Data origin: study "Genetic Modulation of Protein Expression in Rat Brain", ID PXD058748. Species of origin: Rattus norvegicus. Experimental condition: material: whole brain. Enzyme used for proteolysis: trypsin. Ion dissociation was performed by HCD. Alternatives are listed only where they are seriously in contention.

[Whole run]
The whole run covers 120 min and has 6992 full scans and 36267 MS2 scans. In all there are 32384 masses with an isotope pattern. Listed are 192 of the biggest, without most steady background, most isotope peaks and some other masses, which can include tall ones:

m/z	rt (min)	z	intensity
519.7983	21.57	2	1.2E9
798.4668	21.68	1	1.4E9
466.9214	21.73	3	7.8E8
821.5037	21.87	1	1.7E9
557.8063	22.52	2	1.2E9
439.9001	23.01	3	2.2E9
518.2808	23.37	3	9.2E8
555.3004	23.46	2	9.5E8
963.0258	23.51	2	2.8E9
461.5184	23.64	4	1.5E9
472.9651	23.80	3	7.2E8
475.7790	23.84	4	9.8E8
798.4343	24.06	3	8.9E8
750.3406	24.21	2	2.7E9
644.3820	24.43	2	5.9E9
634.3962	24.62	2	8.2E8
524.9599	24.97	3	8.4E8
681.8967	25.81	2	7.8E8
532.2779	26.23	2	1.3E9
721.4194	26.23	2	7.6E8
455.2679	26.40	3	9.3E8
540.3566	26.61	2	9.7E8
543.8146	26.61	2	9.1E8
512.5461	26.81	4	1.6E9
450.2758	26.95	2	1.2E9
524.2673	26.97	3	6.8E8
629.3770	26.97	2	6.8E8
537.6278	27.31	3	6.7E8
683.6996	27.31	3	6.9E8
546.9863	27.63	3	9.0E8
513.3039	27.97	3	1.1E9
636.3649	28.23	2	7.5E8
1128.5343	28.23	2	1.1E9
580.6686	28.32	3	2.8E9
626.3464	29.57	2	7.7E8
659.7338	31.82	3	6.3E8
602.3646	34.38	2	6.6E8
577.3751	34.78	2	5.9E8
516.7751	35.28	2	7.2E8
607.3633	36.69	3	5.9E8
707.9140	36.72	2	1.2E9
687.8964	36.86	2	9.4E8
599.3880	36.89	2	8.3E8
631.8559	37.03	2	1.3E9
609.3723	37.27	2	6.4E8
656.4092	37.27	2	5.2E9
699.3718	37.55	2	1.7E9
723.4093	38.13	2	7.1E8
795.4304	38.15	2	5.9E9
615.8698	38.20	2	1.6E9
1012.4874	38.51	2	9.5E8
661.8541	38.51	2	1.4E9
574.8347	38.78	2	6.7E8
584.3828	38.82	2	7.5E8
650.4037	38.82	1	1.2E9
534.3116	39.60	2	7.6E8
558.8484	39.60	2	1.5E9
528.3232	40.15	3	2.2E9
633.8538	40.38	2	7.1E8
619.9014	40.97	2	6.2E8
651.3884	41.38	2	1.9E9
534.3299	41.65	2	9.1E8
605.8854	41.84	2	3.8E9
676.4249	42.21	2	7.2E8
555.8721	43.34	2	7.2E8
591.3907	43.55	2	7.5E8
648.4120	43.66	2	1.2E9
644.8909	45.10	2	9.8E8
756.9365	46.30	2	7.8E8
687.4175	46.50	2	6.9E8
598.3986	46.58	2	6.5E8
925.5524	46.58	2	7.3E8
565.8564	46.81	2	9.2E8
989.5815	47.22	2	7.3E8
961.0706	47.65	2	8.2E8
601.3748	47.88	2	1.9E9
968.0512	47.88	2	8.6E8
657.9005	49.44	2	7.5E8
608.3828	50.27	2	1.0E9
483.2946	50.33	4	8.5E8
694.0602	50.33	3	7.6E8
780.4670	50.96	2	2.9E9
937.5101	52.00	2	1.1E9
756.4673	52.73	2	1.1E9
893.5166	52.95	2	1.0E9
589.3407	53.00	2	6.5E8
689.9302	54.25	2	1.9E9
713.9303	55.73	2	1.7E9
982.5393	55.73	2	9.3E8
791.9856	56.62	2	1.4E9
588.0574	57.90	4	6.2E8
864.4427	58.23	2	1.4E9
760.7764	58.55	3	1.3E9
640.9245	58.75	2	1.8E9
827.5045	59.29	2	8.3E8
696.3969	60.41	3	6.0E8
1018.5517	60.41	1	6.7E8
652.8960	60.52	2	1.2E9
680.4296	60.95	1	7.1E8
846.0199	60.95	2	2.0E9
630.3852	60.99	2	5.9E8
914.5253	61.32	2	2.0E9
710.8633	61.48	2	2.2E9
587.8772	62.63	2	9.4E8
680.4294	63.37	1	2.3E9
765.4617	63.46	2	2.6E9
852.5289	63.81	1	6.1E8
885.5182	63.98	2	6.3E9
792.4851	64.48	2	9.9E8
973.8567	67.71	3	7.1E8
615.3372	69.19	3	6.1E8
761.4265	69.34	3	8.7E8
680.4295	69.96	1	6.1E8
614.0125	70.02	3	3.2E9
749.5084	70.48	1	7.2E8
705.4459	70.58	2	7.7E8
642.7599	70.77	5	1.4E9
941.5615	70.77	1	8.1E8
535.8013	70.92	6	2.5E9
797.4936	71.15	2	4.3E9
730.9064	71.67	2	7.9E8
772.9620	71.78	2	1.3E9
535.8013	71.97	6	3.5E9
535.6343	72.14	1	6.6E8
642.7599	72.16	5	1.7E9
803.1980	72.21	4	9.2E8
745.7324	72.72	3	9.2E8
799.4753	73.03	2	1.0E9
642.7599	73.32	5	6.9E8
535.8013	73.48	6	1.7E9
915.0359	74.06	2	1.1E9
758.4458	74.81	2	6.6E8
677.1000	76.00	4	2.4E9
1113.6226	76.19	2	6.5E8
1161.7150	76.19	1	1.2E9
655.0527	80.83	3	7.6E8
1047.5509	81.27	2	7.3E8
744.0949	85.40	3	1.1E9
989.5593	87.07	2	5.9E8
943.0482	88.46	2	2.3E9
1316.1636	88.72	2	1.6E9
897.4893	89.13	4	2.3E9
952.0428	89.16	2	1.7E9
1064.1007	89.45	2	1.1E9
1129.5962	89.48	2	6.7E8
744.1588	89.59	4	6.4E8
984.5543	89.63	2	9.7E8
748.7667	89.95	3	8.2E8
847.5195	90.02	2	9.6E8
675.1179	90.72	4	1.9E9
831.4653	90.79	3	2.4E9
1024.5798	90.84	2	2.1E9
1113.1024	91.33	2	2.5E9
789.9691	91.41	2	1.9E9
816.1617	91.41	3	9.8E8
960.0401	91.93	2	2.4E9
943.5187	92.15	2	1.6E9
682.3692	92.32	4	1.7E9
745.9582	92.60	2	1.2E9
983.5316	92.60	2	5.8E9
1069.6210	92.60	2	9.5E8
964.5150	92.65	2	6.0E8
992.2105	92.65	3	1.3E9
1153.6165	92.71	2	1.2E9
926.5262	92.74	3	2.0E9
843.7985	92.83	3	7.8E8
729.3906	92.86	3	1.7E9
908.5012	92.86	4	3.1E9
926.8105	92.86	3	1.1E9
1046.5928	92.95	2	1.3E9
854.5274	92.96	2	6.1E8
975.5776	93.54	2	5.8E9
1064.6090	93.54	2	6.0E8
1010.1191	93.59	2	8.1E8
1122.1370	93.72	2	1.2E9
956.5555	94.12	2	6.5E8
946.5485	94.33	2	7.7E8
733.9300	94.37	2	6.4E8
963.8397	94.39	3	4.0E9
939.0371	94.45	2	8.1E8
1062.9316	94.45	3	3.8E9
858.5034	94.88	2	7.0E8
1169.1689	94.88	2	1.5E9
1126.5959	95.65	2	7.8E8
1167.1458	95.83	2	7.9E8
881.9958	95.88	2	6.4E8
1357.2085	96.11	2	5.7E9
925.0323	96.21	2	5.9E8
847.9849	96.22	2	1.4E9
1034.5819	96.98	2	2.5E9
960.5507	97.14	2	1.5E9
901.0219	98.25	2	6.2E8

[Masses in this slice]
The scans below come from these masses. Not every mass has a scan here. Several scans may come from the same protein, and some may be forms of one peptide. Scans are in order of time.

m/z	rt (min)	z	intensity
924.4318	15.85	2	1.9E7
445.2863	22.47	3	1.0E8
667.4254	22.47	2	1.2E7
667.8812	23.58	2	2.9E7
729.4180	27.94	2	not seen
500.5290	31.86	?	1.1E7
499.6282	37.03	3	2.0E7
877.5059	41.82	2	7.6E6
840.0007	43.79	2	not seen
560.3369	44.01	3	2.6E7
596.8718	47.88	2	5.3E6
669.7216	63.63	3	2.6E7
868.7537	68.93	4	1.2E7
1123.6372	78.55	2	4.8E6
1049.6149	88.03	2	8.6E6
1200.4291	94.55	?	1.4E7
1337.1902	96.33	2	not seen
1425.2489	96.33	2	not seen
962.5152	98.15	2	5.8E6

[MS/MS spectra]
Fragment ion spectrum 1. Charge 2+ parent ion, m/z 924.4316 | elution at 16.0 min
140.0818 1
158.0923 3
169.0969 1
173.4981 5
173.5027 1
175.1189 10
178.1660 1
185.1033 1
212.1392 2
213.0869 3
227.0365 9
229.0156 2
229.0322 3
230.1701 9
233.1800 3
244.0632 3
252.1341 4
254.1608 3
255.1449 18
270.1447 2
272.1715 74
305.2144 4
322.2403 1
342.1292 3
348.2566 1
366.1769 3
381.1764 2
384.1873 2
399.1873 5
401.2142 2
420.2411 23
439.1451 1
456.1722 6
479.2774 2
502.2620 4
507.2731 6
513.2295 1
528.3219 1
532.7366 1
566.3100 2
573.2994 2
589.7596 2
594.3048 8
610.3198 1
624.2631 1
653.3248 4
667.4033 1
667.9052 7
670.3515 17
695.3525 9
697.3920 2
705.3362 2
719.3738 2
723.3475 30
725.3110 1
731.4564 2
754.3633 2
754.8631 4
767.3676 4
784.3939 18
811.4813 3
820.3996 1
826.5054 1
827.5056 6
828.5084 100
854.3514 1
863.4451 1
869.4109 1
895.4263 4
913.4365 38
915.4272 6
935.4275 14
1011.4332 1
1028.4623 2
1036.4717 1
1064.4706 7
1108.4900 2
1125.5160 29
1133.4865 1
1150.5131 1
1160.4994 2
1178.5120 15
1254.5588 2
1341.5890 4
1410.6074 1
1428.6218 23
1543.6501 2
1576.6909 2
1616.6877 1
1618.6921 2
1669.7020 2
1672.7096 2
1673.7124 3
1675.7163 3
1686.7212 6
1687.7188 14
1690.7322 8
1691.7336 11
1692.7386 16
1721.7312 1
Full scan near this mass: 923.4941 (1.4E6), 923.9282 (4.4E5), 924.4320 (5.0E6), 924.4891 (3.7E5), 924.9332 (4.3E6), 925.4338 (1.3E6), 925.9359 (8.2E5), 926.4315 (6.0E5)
Labelled peaks:
* 158.0923 = y1-NH3+
* 169.0969 = internal PA
* 175.1189 = y1+
* 213.0869 = internal PD
* 252.1341 = internal PAT-H2O
* 254.1608 = y2-H2O+
* 255.1449 = y2-NH3+
* 270.1447 = internal PAT
* 272.1715 = y2+
* 305.2144 = intact tag
* 342.1292 = internal EPD
* 384.1873 = y3-NH3+
* 399.1873 = internal PATE
* 401.2142 = y3+
* 420.2411 = b1+
* 456.1722 = internal PDEN
* 479.2774 = a2+
* 502.2620 = y4+
* 507.2731 = b2+
* 566.3100 = a3+
* 573.2994 = y5+
* 594.3048 = b3+
* 624.2631 = internal PDENPA
* 653.3248 = y6-NH3+
* 670.3515 = y6+
* 695.3525 = a4+
* 705.3362 = b4-H2O+
* 723.3475 = b4+
* 767.3676 = y7-NH3+
* 784.3939 = y7+
* 820.3996 = b5+
* 895.4263 = y8-H2O+
* 913.4365 = y8+
* 915.4272 = prec-H2O++
* 935.4275 = b6+
* 1011.4332 = y9-NH3+
* 1028.4623 = y9+
* 1036.4717 = a7+
* 1064.4706 = b7+
* 1108.4900 = y10-NH3+
* 1125.5160 = y10+
* 1150.5131 = a8+
* 1160.4994 = b8-H2O+
* 1178.5120 = b8+
* 1254.5588 = y11+
* 1341.5890 = y12+
* 1410.6074 = y13-H2O+
* 1428.6218 = y13+
* 1576.6909 = b12+
Peptide: (tmtpro)-DSSEPDENPATEPR
Probability: 0.99

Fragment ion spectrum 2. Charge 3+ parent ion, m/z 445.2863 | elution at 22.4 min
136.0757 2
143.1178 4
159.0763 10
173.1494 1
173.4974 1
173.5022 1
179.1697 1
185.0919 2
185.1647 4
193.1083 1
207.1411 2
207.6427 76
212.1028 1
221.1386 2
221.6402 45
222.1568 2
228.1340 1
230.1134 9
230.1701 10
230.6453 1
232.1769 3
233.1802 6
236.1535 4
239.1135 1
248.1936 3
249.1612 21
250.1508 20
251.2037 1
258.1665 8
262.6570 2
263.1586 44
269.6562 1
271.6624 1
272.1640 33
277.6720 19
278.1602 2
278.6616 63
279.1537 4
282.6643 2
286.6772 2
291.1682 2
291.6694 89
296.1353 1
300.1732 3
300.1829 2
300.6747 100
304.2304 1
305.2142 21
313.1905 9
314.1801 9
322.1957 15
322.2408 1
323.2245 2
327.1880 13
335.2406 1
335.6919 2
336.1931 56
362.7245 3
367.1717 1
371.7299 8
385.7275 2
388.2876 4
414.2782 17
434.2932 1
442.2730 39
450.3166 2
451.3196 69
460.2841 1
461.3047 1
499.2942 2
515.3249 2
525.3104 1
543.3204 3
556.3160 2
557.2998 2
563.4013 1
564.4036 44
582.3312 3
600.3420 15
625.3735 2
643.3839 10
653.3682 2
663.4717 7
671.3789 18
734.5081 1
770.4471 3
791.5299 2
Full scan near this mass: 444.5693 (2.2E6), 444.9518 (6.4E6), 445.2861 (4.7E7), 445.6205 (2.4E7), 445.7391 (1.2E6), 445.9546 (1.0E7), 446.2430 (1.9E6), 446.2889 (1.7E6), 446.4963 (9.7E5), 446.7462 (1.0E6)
Labelled peaks:
* 159.0763 = internal TG
* 212.1028 = internal TGA-H2O
* 221.6402 = b1++
* 228.1340 = internal GAV
* 230.1134 = internal TGA
* 263.1586 = b2-H2O++
* 272.1640 = b2++
* 291.6694 = b3-H2O++
* 300.6747 = b3++
* 305.2142 = intact tag
* 327.1880 = b4-H2O++
* 336.1931 = b4++
* 385.7275 = b5++
* 414.2782 = a1+
* 434.2932 = y1-NH3+
* 442.2730 = b1+
* 451.3196 = y1+
* 515.3249 = a2+
* 525.3104 = b2-H2O+
* 543.3204 = b2+
* 564.4036 = y2+
* 582.3312 = b3-H2O+
* 600.3420 = b3+
* 643.3839 = a4+
* 653.3682 = b4-H2O+
* 663.4717 = y3+
* 671.3789 = b4+
* 734.5081 = y4+
* 770.4471 = b5+
* 791.5299 = y5+
Peptide: (tmtpro)-HTGAVLK(tmtpro)
Probability: 0.99

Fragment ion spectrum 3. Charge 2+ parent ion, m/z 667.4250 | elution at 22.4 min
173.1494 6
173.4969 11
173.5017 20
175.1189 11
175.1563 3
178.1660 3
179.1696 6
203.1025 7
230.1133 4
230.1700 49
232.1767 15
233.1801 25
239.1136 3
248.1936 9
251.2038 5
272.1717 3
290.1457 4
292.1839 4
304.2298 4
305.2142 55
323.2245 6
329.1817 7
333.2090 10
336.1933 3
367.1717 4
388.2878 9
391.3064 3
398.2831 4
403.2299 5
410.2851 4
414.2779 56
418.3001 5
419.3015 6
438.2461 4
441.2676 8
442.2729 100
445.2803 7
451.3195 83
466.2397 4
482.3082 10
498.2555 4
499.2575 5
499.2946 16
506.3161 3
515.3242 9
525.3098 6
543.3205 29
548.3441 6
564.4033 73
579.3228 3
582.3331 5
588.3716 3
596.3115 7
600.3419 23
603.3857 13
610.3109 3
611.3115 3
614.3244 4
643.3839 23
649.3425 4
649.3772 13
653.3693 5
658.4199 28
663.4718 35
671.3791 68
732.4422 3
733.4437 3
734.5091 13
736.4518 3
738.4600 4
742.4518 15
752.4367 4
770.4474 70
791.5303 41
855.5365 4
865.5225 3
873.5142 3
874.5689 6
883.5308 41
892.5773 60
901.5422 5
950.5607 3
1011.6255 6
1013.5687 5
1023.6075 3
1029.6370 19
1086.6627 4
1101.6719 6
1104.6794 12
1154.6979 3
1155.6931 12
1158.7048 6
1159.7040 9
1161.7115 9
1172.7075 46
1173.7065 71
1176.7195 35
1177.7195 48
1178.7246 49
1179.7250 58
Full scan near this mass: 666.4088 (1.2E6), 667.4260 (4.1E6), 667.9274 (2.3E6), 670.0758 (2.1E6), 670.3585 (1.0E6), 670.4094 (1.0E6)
Same neutral mass as scan 2, in a different charge state and at about the same time. The peaks in common include scan 2's b4+, b4++, b5+, y1+, y2+, y3+, y4+ and y5+.
Labelled peaks:
* 230.1133 = internal TGA
* 305.2142 = intact tag
* 329.1817 = internal TGAV
* 336.1933 = b4++
* 414.2779 = a1+
* 442.2729 = b1+
* 451.3195 = y1+
* 515.3242 = a2+
* 525.3098 = b2-H2O+
* 543.3205 = b2+
* 564.4033 = y2+
* 582.3331 = b3-H2O+
* 600.3419 = b3+
* 643.3839 = a4+
* 653.3693 = b4-H2O+
* 658.4199 = prec-H2O++
* 663.4718 = y3+
* 671.3791 = b4+
* 734.5091 = y4+
* 742.4518 = a5+
* 752.4367 = b5-H2O+
* 770.4474 = b5+
* 791.5303 = y5+
* 855.5365 = a6+
* 865.5225 = b6-H2O+
* 874.5689 = y6-H2O+
* 883.5308 = b6+
* 892.5773 = y6+
Peptide: (tmtpro)-HTGAVLK(tmtpro)
Probability: 0.99

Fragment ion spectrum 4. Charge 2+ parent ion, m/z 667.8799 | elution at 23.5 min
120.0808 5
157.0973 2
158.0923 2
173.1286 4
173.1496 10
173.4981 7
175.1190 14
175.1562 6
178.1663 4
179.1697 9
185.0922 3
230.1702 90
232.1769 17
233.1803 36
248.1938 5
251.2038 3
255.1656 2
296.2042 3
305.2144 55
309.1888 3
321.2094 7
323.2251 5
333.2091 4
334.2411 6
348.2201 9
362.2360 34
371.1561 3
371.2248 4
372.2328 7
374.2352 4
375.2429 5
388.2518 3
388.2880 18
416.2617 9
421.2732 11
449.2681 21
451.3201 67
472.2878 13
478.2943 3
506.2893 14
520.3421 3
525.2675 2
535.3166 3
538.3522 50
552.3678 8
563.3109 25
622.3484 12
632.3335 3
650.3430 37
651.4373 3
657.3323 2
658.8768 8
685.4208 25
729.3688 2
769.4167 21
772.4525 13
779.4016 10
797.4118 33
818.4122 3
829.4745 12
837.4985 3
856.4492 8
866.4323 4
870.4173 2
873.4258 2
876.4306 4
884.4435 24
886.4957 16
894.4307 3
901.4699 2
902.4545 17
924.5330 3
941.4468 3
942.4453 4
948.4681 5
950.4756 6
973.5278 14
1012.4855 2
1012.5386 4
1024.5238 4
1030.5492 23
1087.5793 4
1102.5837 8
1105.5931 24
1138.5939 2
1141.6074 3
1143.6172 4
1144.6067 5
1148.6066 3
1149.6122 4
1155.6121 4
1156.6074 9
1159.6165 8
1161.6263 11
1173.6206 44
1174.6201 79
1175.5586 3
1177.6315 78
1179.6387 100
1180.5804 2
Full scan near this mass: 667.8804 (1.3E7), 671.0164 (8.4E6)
Labelled peaks:
* 120.0808 = immonium F
* 305.2144 = intact tag
* 334.2411 = a1+
* 362.2360 = b1+
* 421.2732 = a2+
* 449.2681 = b2+
* 451.3201 = y1+
* 478.2943 = a3+
* 506.2893 = b3+
* 520.3421 = y2-H2O+
* 535.3166 = a4+
* 538.3522 = y2+
* 563.3109 = b4+
* 622.3484 = a5+
* 632.3335 = b5-H2O+
* 650.3430 = b5+
* 658.8768 = prec-H2O++
* 685.4208 = y3+
* 769.4167 = a6+
* 772.4525 = y4+
* 779.4016 = b6-H2O+
* 797.4118 = b6+
* 829.4745 = y5+
* 856.4492 = a7+
* 866.4323 = b7-H2O+
* 884.4435 = b7+
* 886.4957 = y6+
* 973.5278 = y7+
Peptide: (tmtpro)-GSGGSFSK(tmtpro)
Probability: 0.99

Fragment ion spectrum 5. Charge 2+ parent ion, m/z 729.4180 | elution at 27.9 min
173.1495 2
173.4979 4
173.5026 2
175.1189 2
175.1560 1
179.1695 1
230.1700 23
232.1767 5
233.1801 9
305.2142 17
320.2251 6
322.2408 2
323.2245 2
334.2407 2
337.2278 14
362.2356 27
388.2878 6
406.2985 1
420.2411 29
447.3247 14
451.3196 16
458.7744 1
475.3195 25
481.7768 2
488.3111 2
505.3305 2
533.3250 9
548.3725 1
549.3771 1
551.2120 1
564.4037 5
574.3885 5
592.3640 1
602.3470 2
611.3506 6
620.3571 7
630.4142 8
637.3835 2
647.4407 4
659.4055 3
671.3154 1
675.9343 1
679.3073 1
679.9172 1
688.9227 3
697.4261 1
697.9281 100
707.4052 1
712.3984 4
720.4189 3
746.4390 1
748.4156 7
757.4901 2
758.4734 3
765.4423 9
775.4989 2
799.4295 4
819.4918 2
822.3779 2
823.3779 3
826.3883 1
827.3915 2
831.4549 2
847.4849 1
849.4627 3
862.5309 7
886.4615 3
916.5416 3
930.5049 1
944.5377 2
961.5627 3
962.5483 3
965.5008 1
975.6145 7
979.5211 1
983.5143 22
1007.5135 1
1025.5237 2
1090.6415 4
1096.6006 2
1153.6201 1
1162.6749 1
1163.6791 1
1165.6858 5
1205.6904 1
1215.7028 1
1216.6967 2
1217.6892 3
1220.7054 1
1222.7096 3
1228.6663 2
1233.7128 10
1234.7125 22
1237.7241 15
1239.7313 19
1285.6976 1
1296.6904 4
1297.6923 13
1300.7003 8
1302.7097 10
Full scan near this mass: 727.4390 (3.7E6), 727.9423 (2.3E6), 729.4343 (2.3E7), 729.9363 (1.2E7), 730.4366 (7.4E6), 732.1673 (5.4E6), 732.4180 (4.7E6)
Labelled peaks:
* 305.2142 = intact tag
* 334.2407 = a1+
* 362.2356 = b1+
* 447.3247 = a2+
* 451.3196 = y1+
* 475.3195 = b2+
* 611.3506 = y2+
* 659.4055 = b4+
* 712.3984 = y3+
* 720.4189 = prec-H2O++
* 746.4390 = b5+
* 799.4295 = y4+
* 819.4918 = a6+
* 847.4849 = b6+
* 886.4615 = y5+
* 965.5008 = y6-H2O+
* 979.5211 = a7+
* 983.5143 = y6+
* 1007.5135 = b7+
* 1096.6006 = y7+
Peptide: (tmtpro)-GLPSSTC(cam)K(tmtpro)
Probability: 0.99

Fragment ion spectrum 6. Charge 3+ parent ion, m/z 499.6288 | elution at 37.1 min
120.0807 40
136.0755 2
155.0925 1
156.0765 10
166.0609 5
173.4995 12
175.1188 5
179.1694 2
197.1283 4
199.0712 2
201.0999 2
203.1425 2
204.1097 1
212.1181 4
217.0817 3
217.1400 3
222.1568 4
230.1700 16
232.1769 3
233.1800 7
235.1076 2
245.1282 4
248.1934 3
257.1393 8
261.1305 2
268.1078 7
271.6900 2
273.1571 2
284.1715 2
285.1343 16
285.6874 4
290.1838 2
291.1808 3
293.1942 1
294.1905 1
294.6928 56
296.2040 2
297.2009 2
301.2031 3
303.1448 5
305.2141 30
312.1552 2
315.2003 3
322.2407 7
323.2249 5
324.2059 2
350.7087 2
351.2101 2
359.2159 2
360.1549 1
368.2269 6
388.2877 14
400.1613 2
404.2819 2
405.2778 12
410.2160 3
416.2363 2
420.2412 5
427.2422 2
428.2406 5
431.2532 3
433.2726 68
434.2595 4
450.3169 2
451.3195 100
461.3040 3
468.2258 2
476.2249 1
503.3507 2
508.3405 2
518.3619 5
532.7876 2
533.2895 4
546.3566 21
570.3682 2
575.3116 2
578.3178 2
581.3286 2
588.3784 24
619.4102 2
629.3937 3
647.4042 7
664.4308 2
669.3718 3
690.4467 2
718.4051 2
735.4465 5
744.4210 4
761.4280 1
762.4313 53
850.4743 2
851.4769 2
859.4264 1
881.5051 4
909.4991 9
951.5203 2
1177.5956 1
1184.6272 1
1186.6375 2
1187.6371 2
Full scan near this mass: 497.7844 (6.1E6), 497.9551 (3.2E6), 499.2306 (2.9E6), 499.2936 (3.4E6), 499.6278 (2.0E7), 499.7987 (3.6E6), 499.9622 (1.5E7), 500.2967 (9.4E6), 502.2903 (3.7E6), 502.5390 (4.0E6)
Labelled peaks:
* 120.0807 = immonium F
* 199.0712 = internal TD-H2O
* 217.0817 = internal TD
* 257.1393 = internal FH-CO
* 285.1343 = internal FH
* 294.6928 = y2++
* 305.2141 = intact tag
* 368.2269 = y3++
* 400.1613 = internal DFH
* 405.2778 = a1+
* 433.2726 = b1+
* 451.3195 = y1+
* 518.3619 = a2+
* 546.3566 = b2+
* 570.3682 = y2-H2O+
* 588.3784 = y2+
* 619.4102 = a3+
* 629.3937 = b3-H2O+
* 647.4042 = b3+
* 735.4465 = y3+
* 744.4210 = b4-H2O+
* 762.4313 = b4+
* 850.4743 = y4+
* 881.5051 = a5+
* 909.4991 = b5+
* 951.5203 = y5+
Peptide: (tmtpro)-QLTDFHK(tmtpro)
Probability: 0.99

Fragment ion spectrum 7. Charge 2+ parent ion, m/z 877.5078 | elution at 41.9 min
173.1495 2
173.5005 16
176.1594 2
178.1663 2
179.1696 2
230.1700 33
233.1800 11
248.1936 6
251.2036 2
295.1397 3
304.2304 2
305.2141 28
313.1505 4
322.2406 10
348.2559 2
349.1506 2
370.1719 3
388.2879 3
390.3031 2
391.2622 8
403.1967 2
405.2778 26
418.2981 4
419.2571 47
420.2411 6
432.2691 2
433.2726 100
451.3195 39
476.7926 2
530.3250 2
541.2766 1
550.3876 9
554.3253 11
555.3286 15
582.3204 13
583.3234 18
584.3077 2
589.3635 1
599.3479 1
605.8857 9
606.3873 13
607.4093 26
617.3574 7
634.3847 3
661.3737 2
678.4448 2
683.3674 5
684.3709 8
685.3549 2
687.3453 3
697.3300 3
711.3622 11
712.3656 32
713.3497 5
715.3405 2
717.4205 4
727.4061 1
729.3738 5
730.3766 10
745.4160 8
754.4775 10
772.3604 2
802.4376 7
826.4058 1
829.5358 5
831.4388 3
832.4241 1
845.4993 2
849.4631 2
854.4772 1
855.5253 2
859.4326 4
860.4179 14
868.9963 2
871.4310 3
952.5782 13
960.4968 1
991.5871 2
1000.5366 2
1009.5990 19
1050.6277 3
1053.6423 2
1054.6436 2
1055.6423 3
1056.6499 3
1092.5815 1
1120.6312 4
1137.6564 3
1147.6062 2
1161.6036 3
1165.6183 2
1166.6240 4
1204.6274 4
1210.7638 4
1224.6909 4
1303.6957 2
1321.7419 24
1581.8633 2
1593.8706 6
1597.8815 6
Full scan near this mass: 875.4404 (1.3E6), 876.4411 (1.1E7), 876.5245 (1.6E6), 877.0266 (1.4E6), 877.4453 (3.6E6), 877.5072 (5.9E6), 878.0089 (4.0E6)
Labelled peaks:
* 295.1397 = internal PSQ-H2O
* 305.2141 = intact tag
* 313.1505 = internal PSQ
* 370.1719 = internal PSQG
* 403.1967 = internal GPTF
* 405.2778 = a1+
* 419.2571 = y5-H2O++
* 433.2726 = b1+
* 451.3195 = y1+
* 476.7926 = y6++
* 530.3250 = b2+
* 550.3876 = y2+
* 589.3635 = a3+
* 599.3479 = b3-H2O+
* 607.4093 = y3+
* 617.3574 = b3+
* 661.3737 = y10++
* 717.4205 = a4+
* 727.4061 = b4-H2O+
* 745.4160 = b4+
* 754.4775 = y4+
* 802.4376 = b5+
* 855.5253 = y5+
* 868.9963 = prec-NH3++
* 952.5782 = y6+
* 991.5871 = y7-H2O+
* 1000.5366 = b7+
* 1009.5990 = y7+
* 1120.6312 = y8-NH3+
* 1137.6564 = y8+
* 1147.6062 = b8+
* 1204.6274 = b9+
* 1224.6909 = y9+
* 1303.6957 = b10+
* 1321.7419 = y10+
Peptide: (tmtpro)-QPSQGPTFGVK(tmtpro)
Probability: 0.99

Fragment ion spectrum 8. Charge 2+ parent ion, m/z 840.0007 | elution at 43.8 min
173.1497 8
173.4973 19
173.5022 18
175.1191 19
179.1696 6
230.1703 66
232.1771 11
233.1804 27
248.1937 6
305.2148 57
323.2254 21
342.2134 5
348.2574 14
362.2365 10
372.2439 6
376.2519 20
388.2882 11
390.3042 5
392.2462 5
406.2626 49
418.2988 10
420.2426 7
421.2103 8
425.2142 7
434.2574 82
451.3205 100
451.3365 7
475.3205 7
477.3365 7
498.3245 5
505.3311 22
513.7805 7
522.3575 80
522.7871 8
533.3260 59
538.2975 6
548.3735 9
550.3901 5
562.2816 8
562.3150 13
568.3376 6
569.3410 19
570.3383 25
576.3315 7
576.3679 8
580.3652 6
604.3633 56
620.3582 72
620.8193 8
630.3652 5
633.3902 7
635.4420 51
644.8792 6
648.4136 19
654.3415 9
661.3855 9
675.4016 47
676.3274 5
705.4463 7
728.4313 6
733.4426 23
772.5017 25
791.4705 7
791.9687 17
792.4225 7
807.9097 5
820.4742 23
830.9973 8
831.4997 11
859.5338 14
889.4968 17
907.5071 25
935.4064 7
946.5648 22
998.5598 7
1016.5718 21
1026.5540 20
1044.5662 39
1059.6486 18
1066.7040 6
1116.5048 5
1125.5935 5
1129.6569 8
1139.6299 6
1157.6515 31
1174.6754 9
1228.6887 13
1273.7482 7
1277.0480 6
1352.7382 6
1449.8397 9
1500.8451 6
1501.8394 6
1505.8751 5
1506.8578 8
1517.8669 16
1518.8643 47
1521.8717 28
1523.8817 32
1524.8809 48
Labelled peaks:
* 305.2148 = intact tag
* 406.2626 = b1+
* 425.2142 = internal LSSH
* 451.3205 = y1+
* 477.3365 = a2+
* 505.3311 = b2+
* 513.7805 = b7-H2O++
* 522.3575 = y2+
* 522.7871 = b7++
* 620.3582 = b3+
* 635.4420 = y3+
* 705.4463 = a4+
* 733.4426 = b4+
* 772.5017 = y4+
* 820.4742 = b5+
* 830.9973 = prec-H2O++
* 831.4997 = prec-H2O++ iso1
* 859.5338 = y5+
* 889.4968 = b6-H2O+
* 907.5071 = b6+
* 946.5648 = y6+
* 1016.5718 = a7+
* 1026.5540 = b7-H2O+
* 1044.5662 = b7+
* 1059.6486 = y7+
* 1129.6569 = a8+
* 1139.6299 = b8-H2O+
* 1157.6515 = b8+
* 1174.6754 = y8+
* 1228.6887 = b9+
* 1273.7482 = y9+
Peptide: (tmtpro)-TVDLSSHLAK(tmtpro)
Probability: 0.99

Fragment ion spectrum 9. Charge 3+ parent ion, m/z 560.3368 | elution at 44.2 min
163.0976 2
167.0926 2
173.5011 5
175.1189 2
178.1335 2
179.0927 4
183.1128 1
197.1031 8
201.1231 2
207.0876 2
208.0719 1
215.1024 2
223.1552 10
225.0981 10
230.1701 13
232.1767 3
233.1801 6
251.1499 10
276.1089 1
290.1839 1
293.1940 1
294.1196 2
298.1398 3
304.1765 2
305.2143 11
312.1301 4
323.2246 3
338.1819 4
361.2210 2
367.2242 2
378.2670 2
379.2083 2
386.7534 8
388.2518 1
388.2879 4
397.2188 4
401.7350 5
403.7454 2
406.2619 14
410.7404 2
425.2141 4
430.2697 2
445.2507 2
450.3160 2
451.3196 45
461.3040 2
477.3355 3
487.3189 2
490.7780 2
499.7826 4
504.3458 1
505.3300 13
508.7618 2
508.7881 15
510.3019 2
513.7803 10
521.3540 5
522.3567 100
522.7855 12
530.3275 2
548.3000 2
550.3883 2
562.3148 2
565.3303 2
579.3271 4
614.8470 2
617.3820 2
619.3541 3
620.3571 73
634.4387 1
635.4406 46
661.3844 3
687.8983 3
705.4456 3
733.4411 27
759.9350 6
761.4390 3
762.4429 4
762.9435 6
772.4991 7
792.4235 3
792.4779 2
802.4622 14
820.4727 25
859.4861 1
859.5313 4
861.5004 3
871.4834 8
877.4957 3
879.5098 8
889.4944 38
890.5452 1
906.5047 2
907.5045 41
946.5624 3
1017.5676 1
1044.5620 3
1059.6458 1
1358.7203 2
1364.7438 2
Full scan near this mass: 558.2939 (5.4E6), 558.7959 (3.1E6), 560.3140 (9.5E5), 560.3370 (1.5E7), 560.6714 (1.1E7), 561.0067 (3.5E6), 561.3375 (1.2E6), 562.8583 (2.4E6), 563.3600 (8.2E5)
The same neutral mass as scan 8, in a different charge state and at about the same time. Recurring here: scan 8's b7++, y1+, y2+, y3+, y4+, y5+, y6+ and y7+.
Labelled peaks:
* 183.1128 = internal LS-H2O
* 197.1031 = internal SH-CO
* 201.1231 = internal LS
* 207.0876 = internal SH-H2O
* 215.1024 = internal VD
* 223.1552 = internal HL-CO
* 225.0981 = internal SH
* 251.1499 = internal HL
* 294.1196 = internal SSH-H2O
* 305.2143 = intact tag
* 312.1301 = internal SSH
* 338.1819 = internal SHL
* 378.2670 = a1+
* 386.7534 = y4++
* 406.2619 = b1+
* 425.2141 = internal LSSH
* 430.2697 = y5++
* 451.3196 = y1+
* 477.3355 = a2+
* 487.3189 = b2-H2O+
* 504.3458 = y2-H2O+
* 505.3300 = b2+
* 513.7803 = b7-H2O++
* 522.3567 = y2+
* 522.7855 = b7++
* 530.3275 = y7++
* 579.3271 = b8++
* 614.8470 = b9++
* 620.3571 = b3+
* 635.4406 = y3+
* 705.4456 = a4+
* 733.4411 = b4+
* 772.4991 = y4+
* 792.4779 = a5+
* 802.4622 = b5-H2O+
* 820.4727 = b5+
* 859.5313 = y5+
* 879.5098 = a6+
* 889.4944 = b6-H2O+
* 907.5045 = b6+
* 946.5624 = y6+
* 1044.5620 = b7+
* 1059.6458 = y7+
Peptide: (tmtpro)-TVDLSSHLAK(tmtpro)
Probability: 0.99

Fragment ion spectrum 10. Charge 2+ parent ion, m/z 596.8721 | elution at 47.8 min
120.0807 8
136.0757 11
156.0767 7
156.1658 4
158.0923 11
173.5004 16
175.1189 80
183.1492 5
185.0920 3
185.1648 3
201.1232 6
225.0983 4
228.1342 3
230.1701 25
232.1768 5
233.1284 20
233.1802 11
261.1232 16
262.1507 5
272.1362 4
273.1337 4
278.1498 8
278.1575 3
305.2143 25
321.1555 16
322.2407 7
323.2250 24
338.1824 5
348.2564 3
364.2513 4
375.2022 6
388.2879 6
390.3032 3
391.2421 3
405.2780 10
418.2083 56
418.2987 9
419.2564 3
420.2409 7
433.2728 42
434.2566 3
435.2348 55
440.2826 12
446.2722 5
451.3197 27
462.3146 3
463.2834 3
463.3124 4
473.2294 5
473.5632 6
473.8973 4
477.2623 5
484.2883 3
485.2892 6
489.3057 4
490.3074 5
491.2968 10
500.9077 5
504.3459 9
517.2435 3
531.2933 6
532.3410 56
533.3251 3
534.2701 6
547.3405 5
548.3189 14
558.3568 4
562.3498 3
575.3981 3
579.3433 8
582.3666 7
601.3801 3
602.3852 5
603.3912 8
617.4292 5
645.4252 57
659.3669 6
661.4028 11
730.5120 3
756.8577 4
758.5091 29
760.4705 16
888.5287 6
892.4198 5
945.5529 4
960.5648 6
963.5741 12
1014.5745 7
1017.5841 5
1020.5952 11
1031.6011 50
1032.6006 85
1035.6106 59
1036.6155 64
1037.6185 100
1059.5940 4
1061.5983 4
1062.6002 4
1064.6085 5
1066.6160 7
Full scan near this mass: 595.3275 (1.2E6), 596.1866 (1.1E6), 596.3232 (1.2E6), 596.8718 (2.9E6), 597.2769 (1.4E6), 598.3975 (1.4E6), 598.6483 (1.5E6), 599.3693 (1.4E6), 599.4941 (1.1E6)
Labelled peaks:
* 158.0923 = y1-NH3+
* 175.1189 = y1+
* 305.2143 = intact tag
* 348.2564 = a1+
* 405.2780 = a2+
* 418.2083 = y3-NH3+
* 433.2728 = b2+
* 435.2348 = y3+
* 504.3459 = a3+
* 531.2933 = y4-NH3+
* 532.3410 = b3+
* 548.3189 = y4+
* 617.4292 = a4+
* 645.4252 = b4+
* 661.4028 = y5+
* 730.5120 = a5+
* 758.5091 = b5+
* 760.4705 = y6+
Peptide: (tmtpro)-AGVLLLM(ox)R
Probability: 0.40

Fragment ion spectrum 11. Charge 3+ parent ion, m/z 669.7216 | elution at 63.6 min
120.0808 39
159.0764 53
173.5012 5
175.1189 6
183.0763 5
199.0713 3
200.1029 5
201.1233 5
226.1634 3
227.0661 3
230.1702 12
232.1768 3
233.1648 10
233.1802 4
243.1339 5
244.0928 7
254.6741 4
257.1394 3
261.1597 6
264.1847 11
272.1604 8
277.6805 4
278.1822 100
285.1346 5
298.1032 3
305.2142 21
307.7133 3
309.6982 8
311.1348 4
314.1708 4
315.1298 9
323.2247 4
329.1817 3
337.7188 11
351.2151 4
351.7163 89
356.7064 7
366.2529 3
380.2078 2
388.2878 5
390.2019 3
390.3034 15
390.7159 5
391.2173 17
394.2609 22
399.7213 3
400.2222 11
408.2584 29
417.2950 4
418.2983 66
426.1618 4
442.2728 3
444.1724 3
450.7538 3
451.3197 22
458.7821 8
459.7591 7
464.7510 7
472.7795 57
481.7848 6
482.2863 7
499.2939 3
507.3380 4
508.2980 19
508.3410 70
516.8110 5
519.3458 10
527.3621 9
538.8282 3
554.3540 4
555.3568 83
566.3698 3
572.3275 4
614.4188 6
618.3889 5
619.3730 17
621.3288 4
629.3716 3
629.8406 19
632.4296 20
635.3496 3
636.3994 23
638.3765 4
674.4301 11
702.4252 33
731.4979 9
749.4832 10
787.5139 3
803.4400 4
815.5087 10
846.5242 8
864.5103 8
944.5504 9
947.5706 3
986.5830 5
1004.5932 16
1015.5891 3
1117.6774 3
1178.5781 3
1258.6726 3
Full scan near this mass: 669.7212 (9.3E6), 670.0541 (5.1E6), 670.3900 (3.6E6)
Labelled peaks:
* 120.0808 = immonium F
* 200.1029 = internal AQ
* 226.1634 = y1++
* 233.1648 = internal FI-CO
* 243.1339 = internal IE
* 244.0928 = internal QD
* 254.6741 = y2++
* 257.1394 = internal HF-CO
* 261.1597 = internal FI
* 278.1822 = b2++
* 285.1346 = internal HF
* 305.2142 = intact tag
* 314.1708 = internal IEA
* 315.1298 = internal AQD
* 351.7163 = b3++
* 390.2019 = internal FIE
* 390.3034 = a1+
* 408.2584 = b4++
* 418.2983 = b1+
* 444.1724 = internal EAQD
* 451.3197 = y1+
* 472.7795 = b5++
* 499.2939 = b6-H2O++
* 508.2980 = b6++
* 508.3410 = y2+
* 527.3621 = a2+
* 555.3568 = b2+
* 572.3275 = b7++
* 618.3889 = y3-H2O+
* 619.3730 = y3-NH3+
* 621.3288 = b8-NH3++
* 629.8406 = b8++
* 636.3994 = y3+
* 674.4301 = a3+
* 702.4252 = b3+
* 749.4832 = y4+
* 787.5139 = a4+
* 815.5087 = b4+
* 864.5103 = y5+
* 944.5504 = b5+
* 1015.5891 = b6+
* 1258.6726 = b8+
Peptide: (tmtpro)-IHFIEAQDLQGK(tmtpro)
Probability: 0.99

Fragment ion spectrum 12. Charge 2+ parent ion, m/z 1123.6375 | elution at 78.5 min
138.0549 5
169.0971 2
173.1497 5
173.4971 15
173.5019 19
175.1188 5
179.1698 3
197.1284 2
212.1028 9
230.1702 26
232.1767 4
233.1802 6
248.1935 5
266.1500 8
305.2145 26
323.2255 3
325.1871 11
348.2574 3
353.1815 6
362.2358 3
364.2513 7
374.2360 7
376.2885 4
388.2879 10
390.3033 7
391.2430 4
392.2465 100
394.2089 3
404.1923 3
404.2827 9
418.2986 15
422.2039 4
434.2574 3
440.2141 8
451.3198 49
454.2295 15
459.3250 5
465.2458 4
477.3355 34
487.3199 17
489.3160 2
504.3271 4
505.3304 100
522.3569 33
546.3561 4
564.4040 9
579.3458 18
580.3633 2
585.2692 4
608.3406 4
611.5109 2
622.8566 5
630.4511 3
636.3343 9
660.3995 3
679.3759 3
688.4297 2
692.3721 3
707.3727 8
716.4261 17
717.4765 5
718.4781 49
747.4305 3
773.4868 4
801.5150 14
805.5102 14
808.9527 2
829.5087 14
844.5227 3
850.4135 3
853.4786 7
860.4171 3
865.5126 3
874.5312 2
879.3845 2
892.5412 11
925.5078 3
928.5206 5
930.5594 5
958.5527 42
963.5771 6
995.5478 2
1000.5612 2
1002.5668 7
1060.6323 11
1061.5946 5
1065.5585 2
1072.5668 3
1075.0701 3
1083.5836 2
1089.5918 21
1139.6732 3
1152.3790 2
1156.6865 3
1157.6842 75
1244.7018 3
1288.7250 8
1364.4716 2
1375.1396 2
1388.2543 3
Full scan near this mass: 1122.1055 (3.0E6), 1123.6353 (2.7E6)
Labelled peaks:
* 169.0971 = internal PA
* 197.1284 = internal PV
* 212.1028 = internal PN
* 266.1500 = internal PPA
* 305.2145 = intact tag
* 325.1871 = internal IPN
* 353.1815 = internal PPAS
* 364.2513 = a1+
* 392.2465 = b1+
* 440.2141 = internal PPASS
* 451.3198 = y1+
* 454.2295 = internal PNLE
* 477.3355 = a2+
* 487.3199 = b2-H2O+
* 505.3304 = b2+
* 522.3569 = y2+
* 579.3458 = y9++
* 585.2692 = internal PNLEM
* 688.4297 = a4+
* 716.4261 = b4+
* 718.4781 = y4+
* 801.5150 = a5+
* 805.5102 = y5+
* 829.5087 = b5+
* 874.5312 = y6-H2O+
* 892.5412 = y6+
* 930.5594 = a6+
* 958.5527 = b6+
* 963.5771 = y7+
* 1060.6323 = y8+
* 1061.5946 = a7+
* 1072.5668 = b7-NH3+
* 1089.5918 = b7+
* 1139.6732 = y9-H2O+
* 1157.6842 = y9+
* 1288.7250 = y10+
Peptide: (tmtpro)-SIPNLEMPPASSPVAK(tmtpro)
Probability: 0.99

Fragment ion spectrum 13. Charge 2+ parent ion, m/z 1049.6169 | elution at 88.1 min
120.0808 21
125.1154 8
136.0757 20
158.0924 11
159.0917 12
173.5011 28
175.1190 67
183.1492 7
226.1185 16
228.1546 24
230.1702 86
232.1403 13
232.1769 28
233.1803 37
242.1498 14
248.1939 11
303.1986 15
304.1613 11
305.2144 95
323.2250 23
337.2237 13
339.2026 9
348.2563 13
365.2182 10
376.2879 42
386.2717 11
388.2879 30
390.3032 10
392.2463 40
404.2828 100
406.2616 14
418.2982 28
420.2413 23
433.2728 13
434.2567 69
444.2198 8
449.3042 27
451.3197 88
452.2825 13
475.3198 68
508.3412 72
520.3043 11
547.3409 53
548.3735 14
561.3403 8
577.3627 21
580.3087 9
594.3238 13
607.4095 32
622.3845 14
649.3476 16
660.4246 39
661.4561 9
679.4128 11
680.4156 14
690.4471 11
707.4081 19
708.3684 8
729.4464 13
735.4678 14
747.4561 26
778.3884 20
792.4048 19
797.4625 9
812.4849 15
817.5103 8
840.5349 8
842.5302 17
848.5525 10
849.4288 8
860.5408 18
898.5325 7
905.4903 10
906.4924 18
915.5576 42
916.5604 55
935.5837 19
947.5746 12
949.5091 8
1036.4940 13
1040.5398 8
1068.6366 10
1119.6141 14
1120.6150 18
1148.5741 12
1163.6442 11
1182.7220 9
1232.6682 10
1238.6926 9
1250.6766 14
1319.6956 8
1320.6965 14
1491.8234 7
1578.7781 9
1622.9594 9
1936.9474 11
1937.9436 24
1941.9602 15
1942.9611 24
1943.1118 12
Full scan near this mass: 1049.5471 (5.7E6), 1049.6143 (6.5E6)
Labelled peaks:
* 305.2144 = intact tag
* 406.2616 = a1+
* 434.2567 = b1+
* 451.3197 = y1+
* 508.3412 = y2+
* 547.3409 = b2+
* 607.4095 = y3+
* 660.4246 = b3+
* 729.4464 = b4-H2O+
* 735.4678 = y4+
* 747.4561 = b4+
* 842.5302 = b5-H2O+
* 848.5525 = y5+
* 860.5408 = b5+
* 935.5837 = y6+
* 947.5746 = b6+
* 1163.6442 = b8+
* 1232.6682 = b9-H2O+
* 1238.6926 = y9+
* 1250.6766 = b9+
* 1491.8234 = b11+
Peptide: (tmtpro)-ELLSISSESLQVGK(tmtpro)
Probability: 0.99
Probable second peptide in the scan: (tmtpro)-SQEEAEGILQQYIER, 2+, precursor 1049.04. Ions: y1+ 175.1190, y2+ 304.1613, b2+ 520.3043, y4+ 580.3087, b3+ 649.3476, y5+ 708.3684, b4+ 778.3884, b5+ 849.4288, y7+ 949.5091, y9+ 1119.6141, b8+ 1148.5741, y11+ 1319.6956

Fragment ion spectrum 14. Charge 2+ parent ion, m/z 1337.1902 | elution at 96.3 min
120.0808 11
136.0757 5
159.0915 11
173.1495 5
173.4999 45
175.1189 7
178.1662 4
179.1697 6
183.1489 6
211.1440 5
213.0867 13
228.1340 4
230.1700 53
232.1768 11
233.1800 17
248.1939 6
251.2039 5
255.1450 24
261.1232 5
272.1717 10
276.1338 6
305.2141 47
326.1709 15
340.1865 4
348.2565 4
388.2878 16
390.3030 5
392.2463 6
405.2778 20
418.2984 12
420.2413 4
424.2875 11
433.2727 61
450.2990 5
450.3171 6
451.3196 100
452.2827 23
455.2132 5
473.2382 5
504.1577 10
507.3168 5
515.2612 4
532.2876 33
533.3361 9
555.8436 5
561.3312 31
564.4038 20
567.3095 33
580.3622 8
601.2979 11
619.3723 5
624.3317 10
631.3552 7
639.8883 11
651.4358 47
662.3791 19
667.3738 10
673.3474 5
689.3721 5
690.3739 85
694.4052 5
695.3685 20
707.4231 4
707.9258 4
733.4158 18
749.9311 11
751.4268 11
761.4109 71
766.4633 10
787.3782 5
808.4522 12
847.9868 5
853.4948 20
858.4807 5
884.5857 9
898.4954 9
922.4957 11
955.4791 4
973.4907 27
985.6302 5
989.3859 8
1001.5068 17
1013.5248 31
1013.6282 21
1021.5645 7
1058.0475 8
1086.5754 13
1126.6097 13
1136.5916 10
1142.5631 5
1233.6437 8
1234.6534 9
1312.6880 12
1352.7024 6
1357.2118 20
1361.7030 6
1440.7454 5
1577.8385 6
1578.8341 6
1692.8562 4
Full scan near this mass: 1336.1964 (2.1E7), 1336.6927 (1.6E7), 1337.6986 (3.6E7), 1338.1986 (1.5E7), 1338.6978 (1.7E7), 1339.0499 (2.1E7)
Labelled peaks:
* 120.0808 = immonium F
* 159.0915 = immonium W
* 213.0867 = internal PD
* 276.1338 = internal FQ
* 305.2141 = intact tag
* 326.1709 = internal PDL
* 405.2778 = a1+
* 433.2727 = b1+
* 451.3196 = y1+
* 473.2382 = internal PDLF
* 533.3361 = a2+
* 561.3312 = b2+
* 564.4038 = y2+
* 601.2979 = internal PDLFQ
* 651.4358 = y3+
* 662.3791 = a3+
* 673.3474 = b3-NH3+
* 690.3739 = b3+
* 733.4158 = a4+
* 761.4109 = b4+
* 766.4633 = y4+
* 787.3782 = internal PDLFQW
* 853.4948 = y5+
* 955.4791 = b6-H2O+
* 973.4907 = b6+
* 1013.5248 = y6+
* 1086.5754 = b7+
* 1126.6097 = y7+
* 1233.6437 = b8+
* 1234.6534 = b8+ iso1
* 1312.6880 = y8+
* 1361.7030 = b9+
* 1440.7454 = y9+
Peptide: (tmtpro)-QQEAPDLFQWLC(cam)SDSLK(tmtpro)
Probability: 0.99

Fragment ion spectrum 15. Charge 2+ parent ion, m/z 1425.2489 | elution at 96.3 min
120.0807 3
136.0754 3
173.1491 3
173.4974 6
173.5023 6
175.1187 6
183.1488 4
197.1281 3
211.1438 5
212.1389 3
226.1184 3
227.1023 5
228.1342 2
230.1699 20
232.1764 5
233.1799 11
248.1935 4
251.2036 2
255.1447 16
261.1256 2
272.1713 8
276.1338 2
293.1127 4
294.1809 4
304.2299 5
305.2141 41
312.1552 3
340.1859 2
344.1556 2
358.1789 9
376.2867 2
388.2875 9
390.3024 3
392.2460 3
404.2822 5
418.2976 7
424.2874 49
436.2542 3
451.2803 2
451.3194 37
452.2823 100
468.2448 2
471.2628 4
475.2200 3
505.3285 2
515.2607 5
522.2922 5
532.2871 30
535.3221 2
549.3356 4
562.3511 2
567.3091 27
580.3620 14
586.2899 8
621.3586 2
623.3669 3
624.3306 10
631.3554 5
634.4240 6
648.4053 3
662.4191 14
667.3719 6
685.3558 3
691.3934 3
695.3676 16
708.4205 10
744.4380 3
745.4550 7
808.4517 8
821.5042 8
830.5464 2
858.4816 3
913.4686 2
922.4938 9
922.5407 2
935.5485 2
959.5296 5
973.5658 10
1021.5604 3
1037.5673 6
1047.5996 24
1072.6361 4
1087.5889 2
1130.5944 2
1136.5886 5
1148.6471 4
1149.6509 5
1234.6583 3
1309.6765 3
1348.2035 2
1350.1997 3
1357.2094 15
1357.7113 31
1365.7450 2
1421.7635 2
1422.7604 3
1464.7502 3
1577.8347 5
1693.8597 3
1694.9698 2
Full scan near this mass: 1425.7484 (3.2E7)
Labelled peaks:
* 120.0807 = immonium F
* 136.0754 = immonium Y
* 305.2141 = intact tag
* 340.1859 = internal PEL
* 358.1789 = internal PLM(ox)
* 424.2874 = a1+
* 451.3194 = y1+
* 452.2823 = b1+
* 468.2448 = internal PELQ
* 471.2628 = internal PLM(ox)L
* 475.2200 = internal M(ox)LDV
* 549.3356 = b2+
* 562.3511 = y2-H2O+
* 580.3620 = y2+
* 586.2899 = internal PLM(ox)LD
* 634.4240 = a3+
* 662.4191 = b3+
* 685.3558 = internal PLM(ox)LDV
* 691.3934 = y3-NH3+
* 708.4205 = y3+
* 745.4550 = b4-CH4SO+
* 821.5042 = y4+
* 922.5407 = b5+
* 973.5658 = b6-CH4SO+
* 1037.5673 = b6+
* 1047.5996 = y6+
* 1072.6361 = b7-CH4SO+
* 1148.6471 = y7+
* 1149.6509 = y7+ iso1
* 1421.7635 = y9+
* 1422.7604 = y9+ iso1
Peptide: (tmtpro)-FPLM(ox)LDVYELC(cam)TPELQEK(tmtpro)
Probability: 0.99

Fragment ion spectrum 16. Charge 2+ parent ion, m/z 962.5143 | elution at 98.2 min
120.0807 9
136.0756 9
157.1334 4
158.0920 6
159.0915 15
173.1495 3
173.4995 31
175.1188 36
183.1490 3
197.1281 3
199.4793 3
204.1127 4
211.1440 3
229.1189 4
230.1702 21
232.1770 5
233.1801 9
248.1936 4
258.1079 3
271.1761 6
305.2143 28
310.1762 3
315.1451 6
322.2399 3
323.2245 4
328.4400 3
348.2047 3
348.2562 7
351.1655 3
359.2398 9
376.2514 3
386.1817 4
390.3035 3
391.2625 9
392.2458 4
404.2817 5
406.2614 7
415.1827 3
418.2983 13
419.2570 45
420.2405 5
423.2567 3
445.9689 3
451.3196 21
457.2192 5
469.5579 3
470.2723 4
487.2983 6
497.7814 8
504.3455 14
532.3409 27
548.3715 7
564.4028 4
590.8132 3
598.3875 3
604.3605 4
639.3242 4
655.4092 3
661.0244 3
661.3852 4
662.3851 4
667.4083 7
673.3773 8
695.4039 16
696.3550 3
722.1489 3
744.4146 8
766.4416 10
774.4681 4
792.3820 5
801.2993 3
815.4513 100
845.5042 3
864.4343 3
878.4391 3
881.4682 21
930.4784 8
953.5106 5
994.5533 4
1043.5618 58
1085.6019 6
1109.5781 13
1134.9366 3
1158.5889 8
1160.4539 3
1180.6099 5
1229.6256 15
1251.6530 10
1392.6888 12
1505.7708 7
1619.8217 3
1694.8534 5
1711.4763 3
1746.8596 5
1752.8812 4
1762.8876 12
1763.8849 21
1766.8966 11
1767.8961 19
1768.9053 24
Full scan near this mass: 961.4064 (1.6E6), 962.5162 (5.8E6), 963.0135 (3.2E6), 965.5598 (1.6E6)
Labelled peaks:
* 136.0756 = immonium Y
* 158.0920 = y1-NH3+
* 159.0915 = immonium W
* 175.1188 = y1+
* 229.1189 = internal DI
* 258.1079 = internal DAA
* 271.1761 = y2-NH3+
* 305.2143 = intact tag
* 315.1451 = internal WQ
* 359.2398 = y3+
* 386.1817 = internal AWQ
* 391.2625 = a1+
* 415.1827 = internal ADID
* 419.2570 = b1+
* 457.2192 = internal AAWQ
* 470.2723 = y4-NH3+
* 487.2983 = y4+
* 504.3455 = a2+
* 532.3409 = b2+
* 667.4083 = a3+
* 673.3773 = y5+
* 695.4039 = b3+
* 744.4146 = y6+
* 766.4416 = b4+
* 815.4513 = y7+
* 864.4343 = b5-NH3+
* 881.4682 = b5+
* 930.4784 = y8+
* 953.5106 = prec-H2O++
* 994.5533 = b6+
* 1043.5618 = y9+
* 1109.5781 = b7+
* 1158.5889 = y10+
* 1180.6099 = b8+
* 1229.6256 = y11+
* 1251.6530 = b9+
* 1392.6888 = y12+
* 1505.7708 = y13+
Peptide: (tmtpro)-NLYADIDAAWQALR
Probability: 0.99

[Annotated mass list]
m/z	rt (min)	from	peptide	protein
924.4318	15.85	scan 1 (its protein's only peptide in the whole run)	(tmtpro)-DSSEPDENPATEPR	Hepacam (rests on one peptide)
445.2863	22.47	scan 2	(tmtpro)-HTGAVLK(tmtpro)	Rpn1
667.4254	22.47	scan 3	(tmtpro)-HTGAVLK(tmtpro)	Rpn1
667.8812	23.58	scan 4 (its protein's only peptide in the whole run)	(tmtpro)-GSGGSFSK(tmtpro)	Scamp5 (rests on one peptide)
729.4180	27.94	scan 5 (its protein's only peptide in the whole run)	(tmtpro)-GLPSSTC(cam)K(tmtpro)	Spock3 (rests on one peptide)
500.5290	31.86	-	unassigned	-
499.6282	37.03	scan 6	(tmtpro)-QLTDFHK(tmtpro)	Tnpo3
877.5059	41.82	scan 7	(tmtpro)-QPSQGPTFGVK(tmtpro)	Mthfd1l
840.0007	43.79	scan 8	(tmtpro)-TVDLSSHLAK(tmtpro)	Rpn1
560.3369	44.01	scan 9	(tmtpro)-TVDLSSHLAK(tmtpro)	Rpn1
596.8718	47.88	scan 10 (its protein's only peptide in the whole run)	(tmtpro)-AGVLLLM(ox)R (only a guess)	Txndc16, if the peptide is right (rests on one peptide)
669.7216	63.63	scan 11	(tmtpro)-IHFIEAQDLQGK(tmtpro)	Esyt2
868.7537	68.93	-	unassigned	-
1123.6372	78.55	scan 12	(tmtpro)-SIPNLEMPPASSPVAK(tmtpro)	Similar to KIAA1217 (Predicted), isoform CRA_b (A6JMB2)
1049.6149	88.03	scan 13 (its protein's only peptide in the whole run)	(tmtpro)-ELLSISSESLQVGK(tmtpro)	Sike1 (rests on one peptide)
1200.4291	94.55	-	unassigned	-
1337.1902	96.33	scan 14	(tmtpro)-QQEAPDLFQWLC(cam)SDSLK(tmtpro)	Creld1
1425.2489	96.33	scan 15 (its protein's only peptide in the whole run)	(tmtpro)-FPLM(ox)LDVYELC(cam)TPELQEK(tmtpro)	Usp14 (rests on one peptide)
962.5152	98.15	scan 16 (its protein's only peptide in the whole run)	(tmtpro)-NLYADIDAAWQALR	Abhd17a (or a close relative) (rests on one peptide)

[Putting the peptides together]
- Scans 2, 3, 8 and 9: 2 peptides of Dolichyl-diphosphooligosaccharide--protein glycosyltransferase subunit 1 (Rpn1, P07153). These scans cover residues 37-46 and 250-256 of its 605 residues.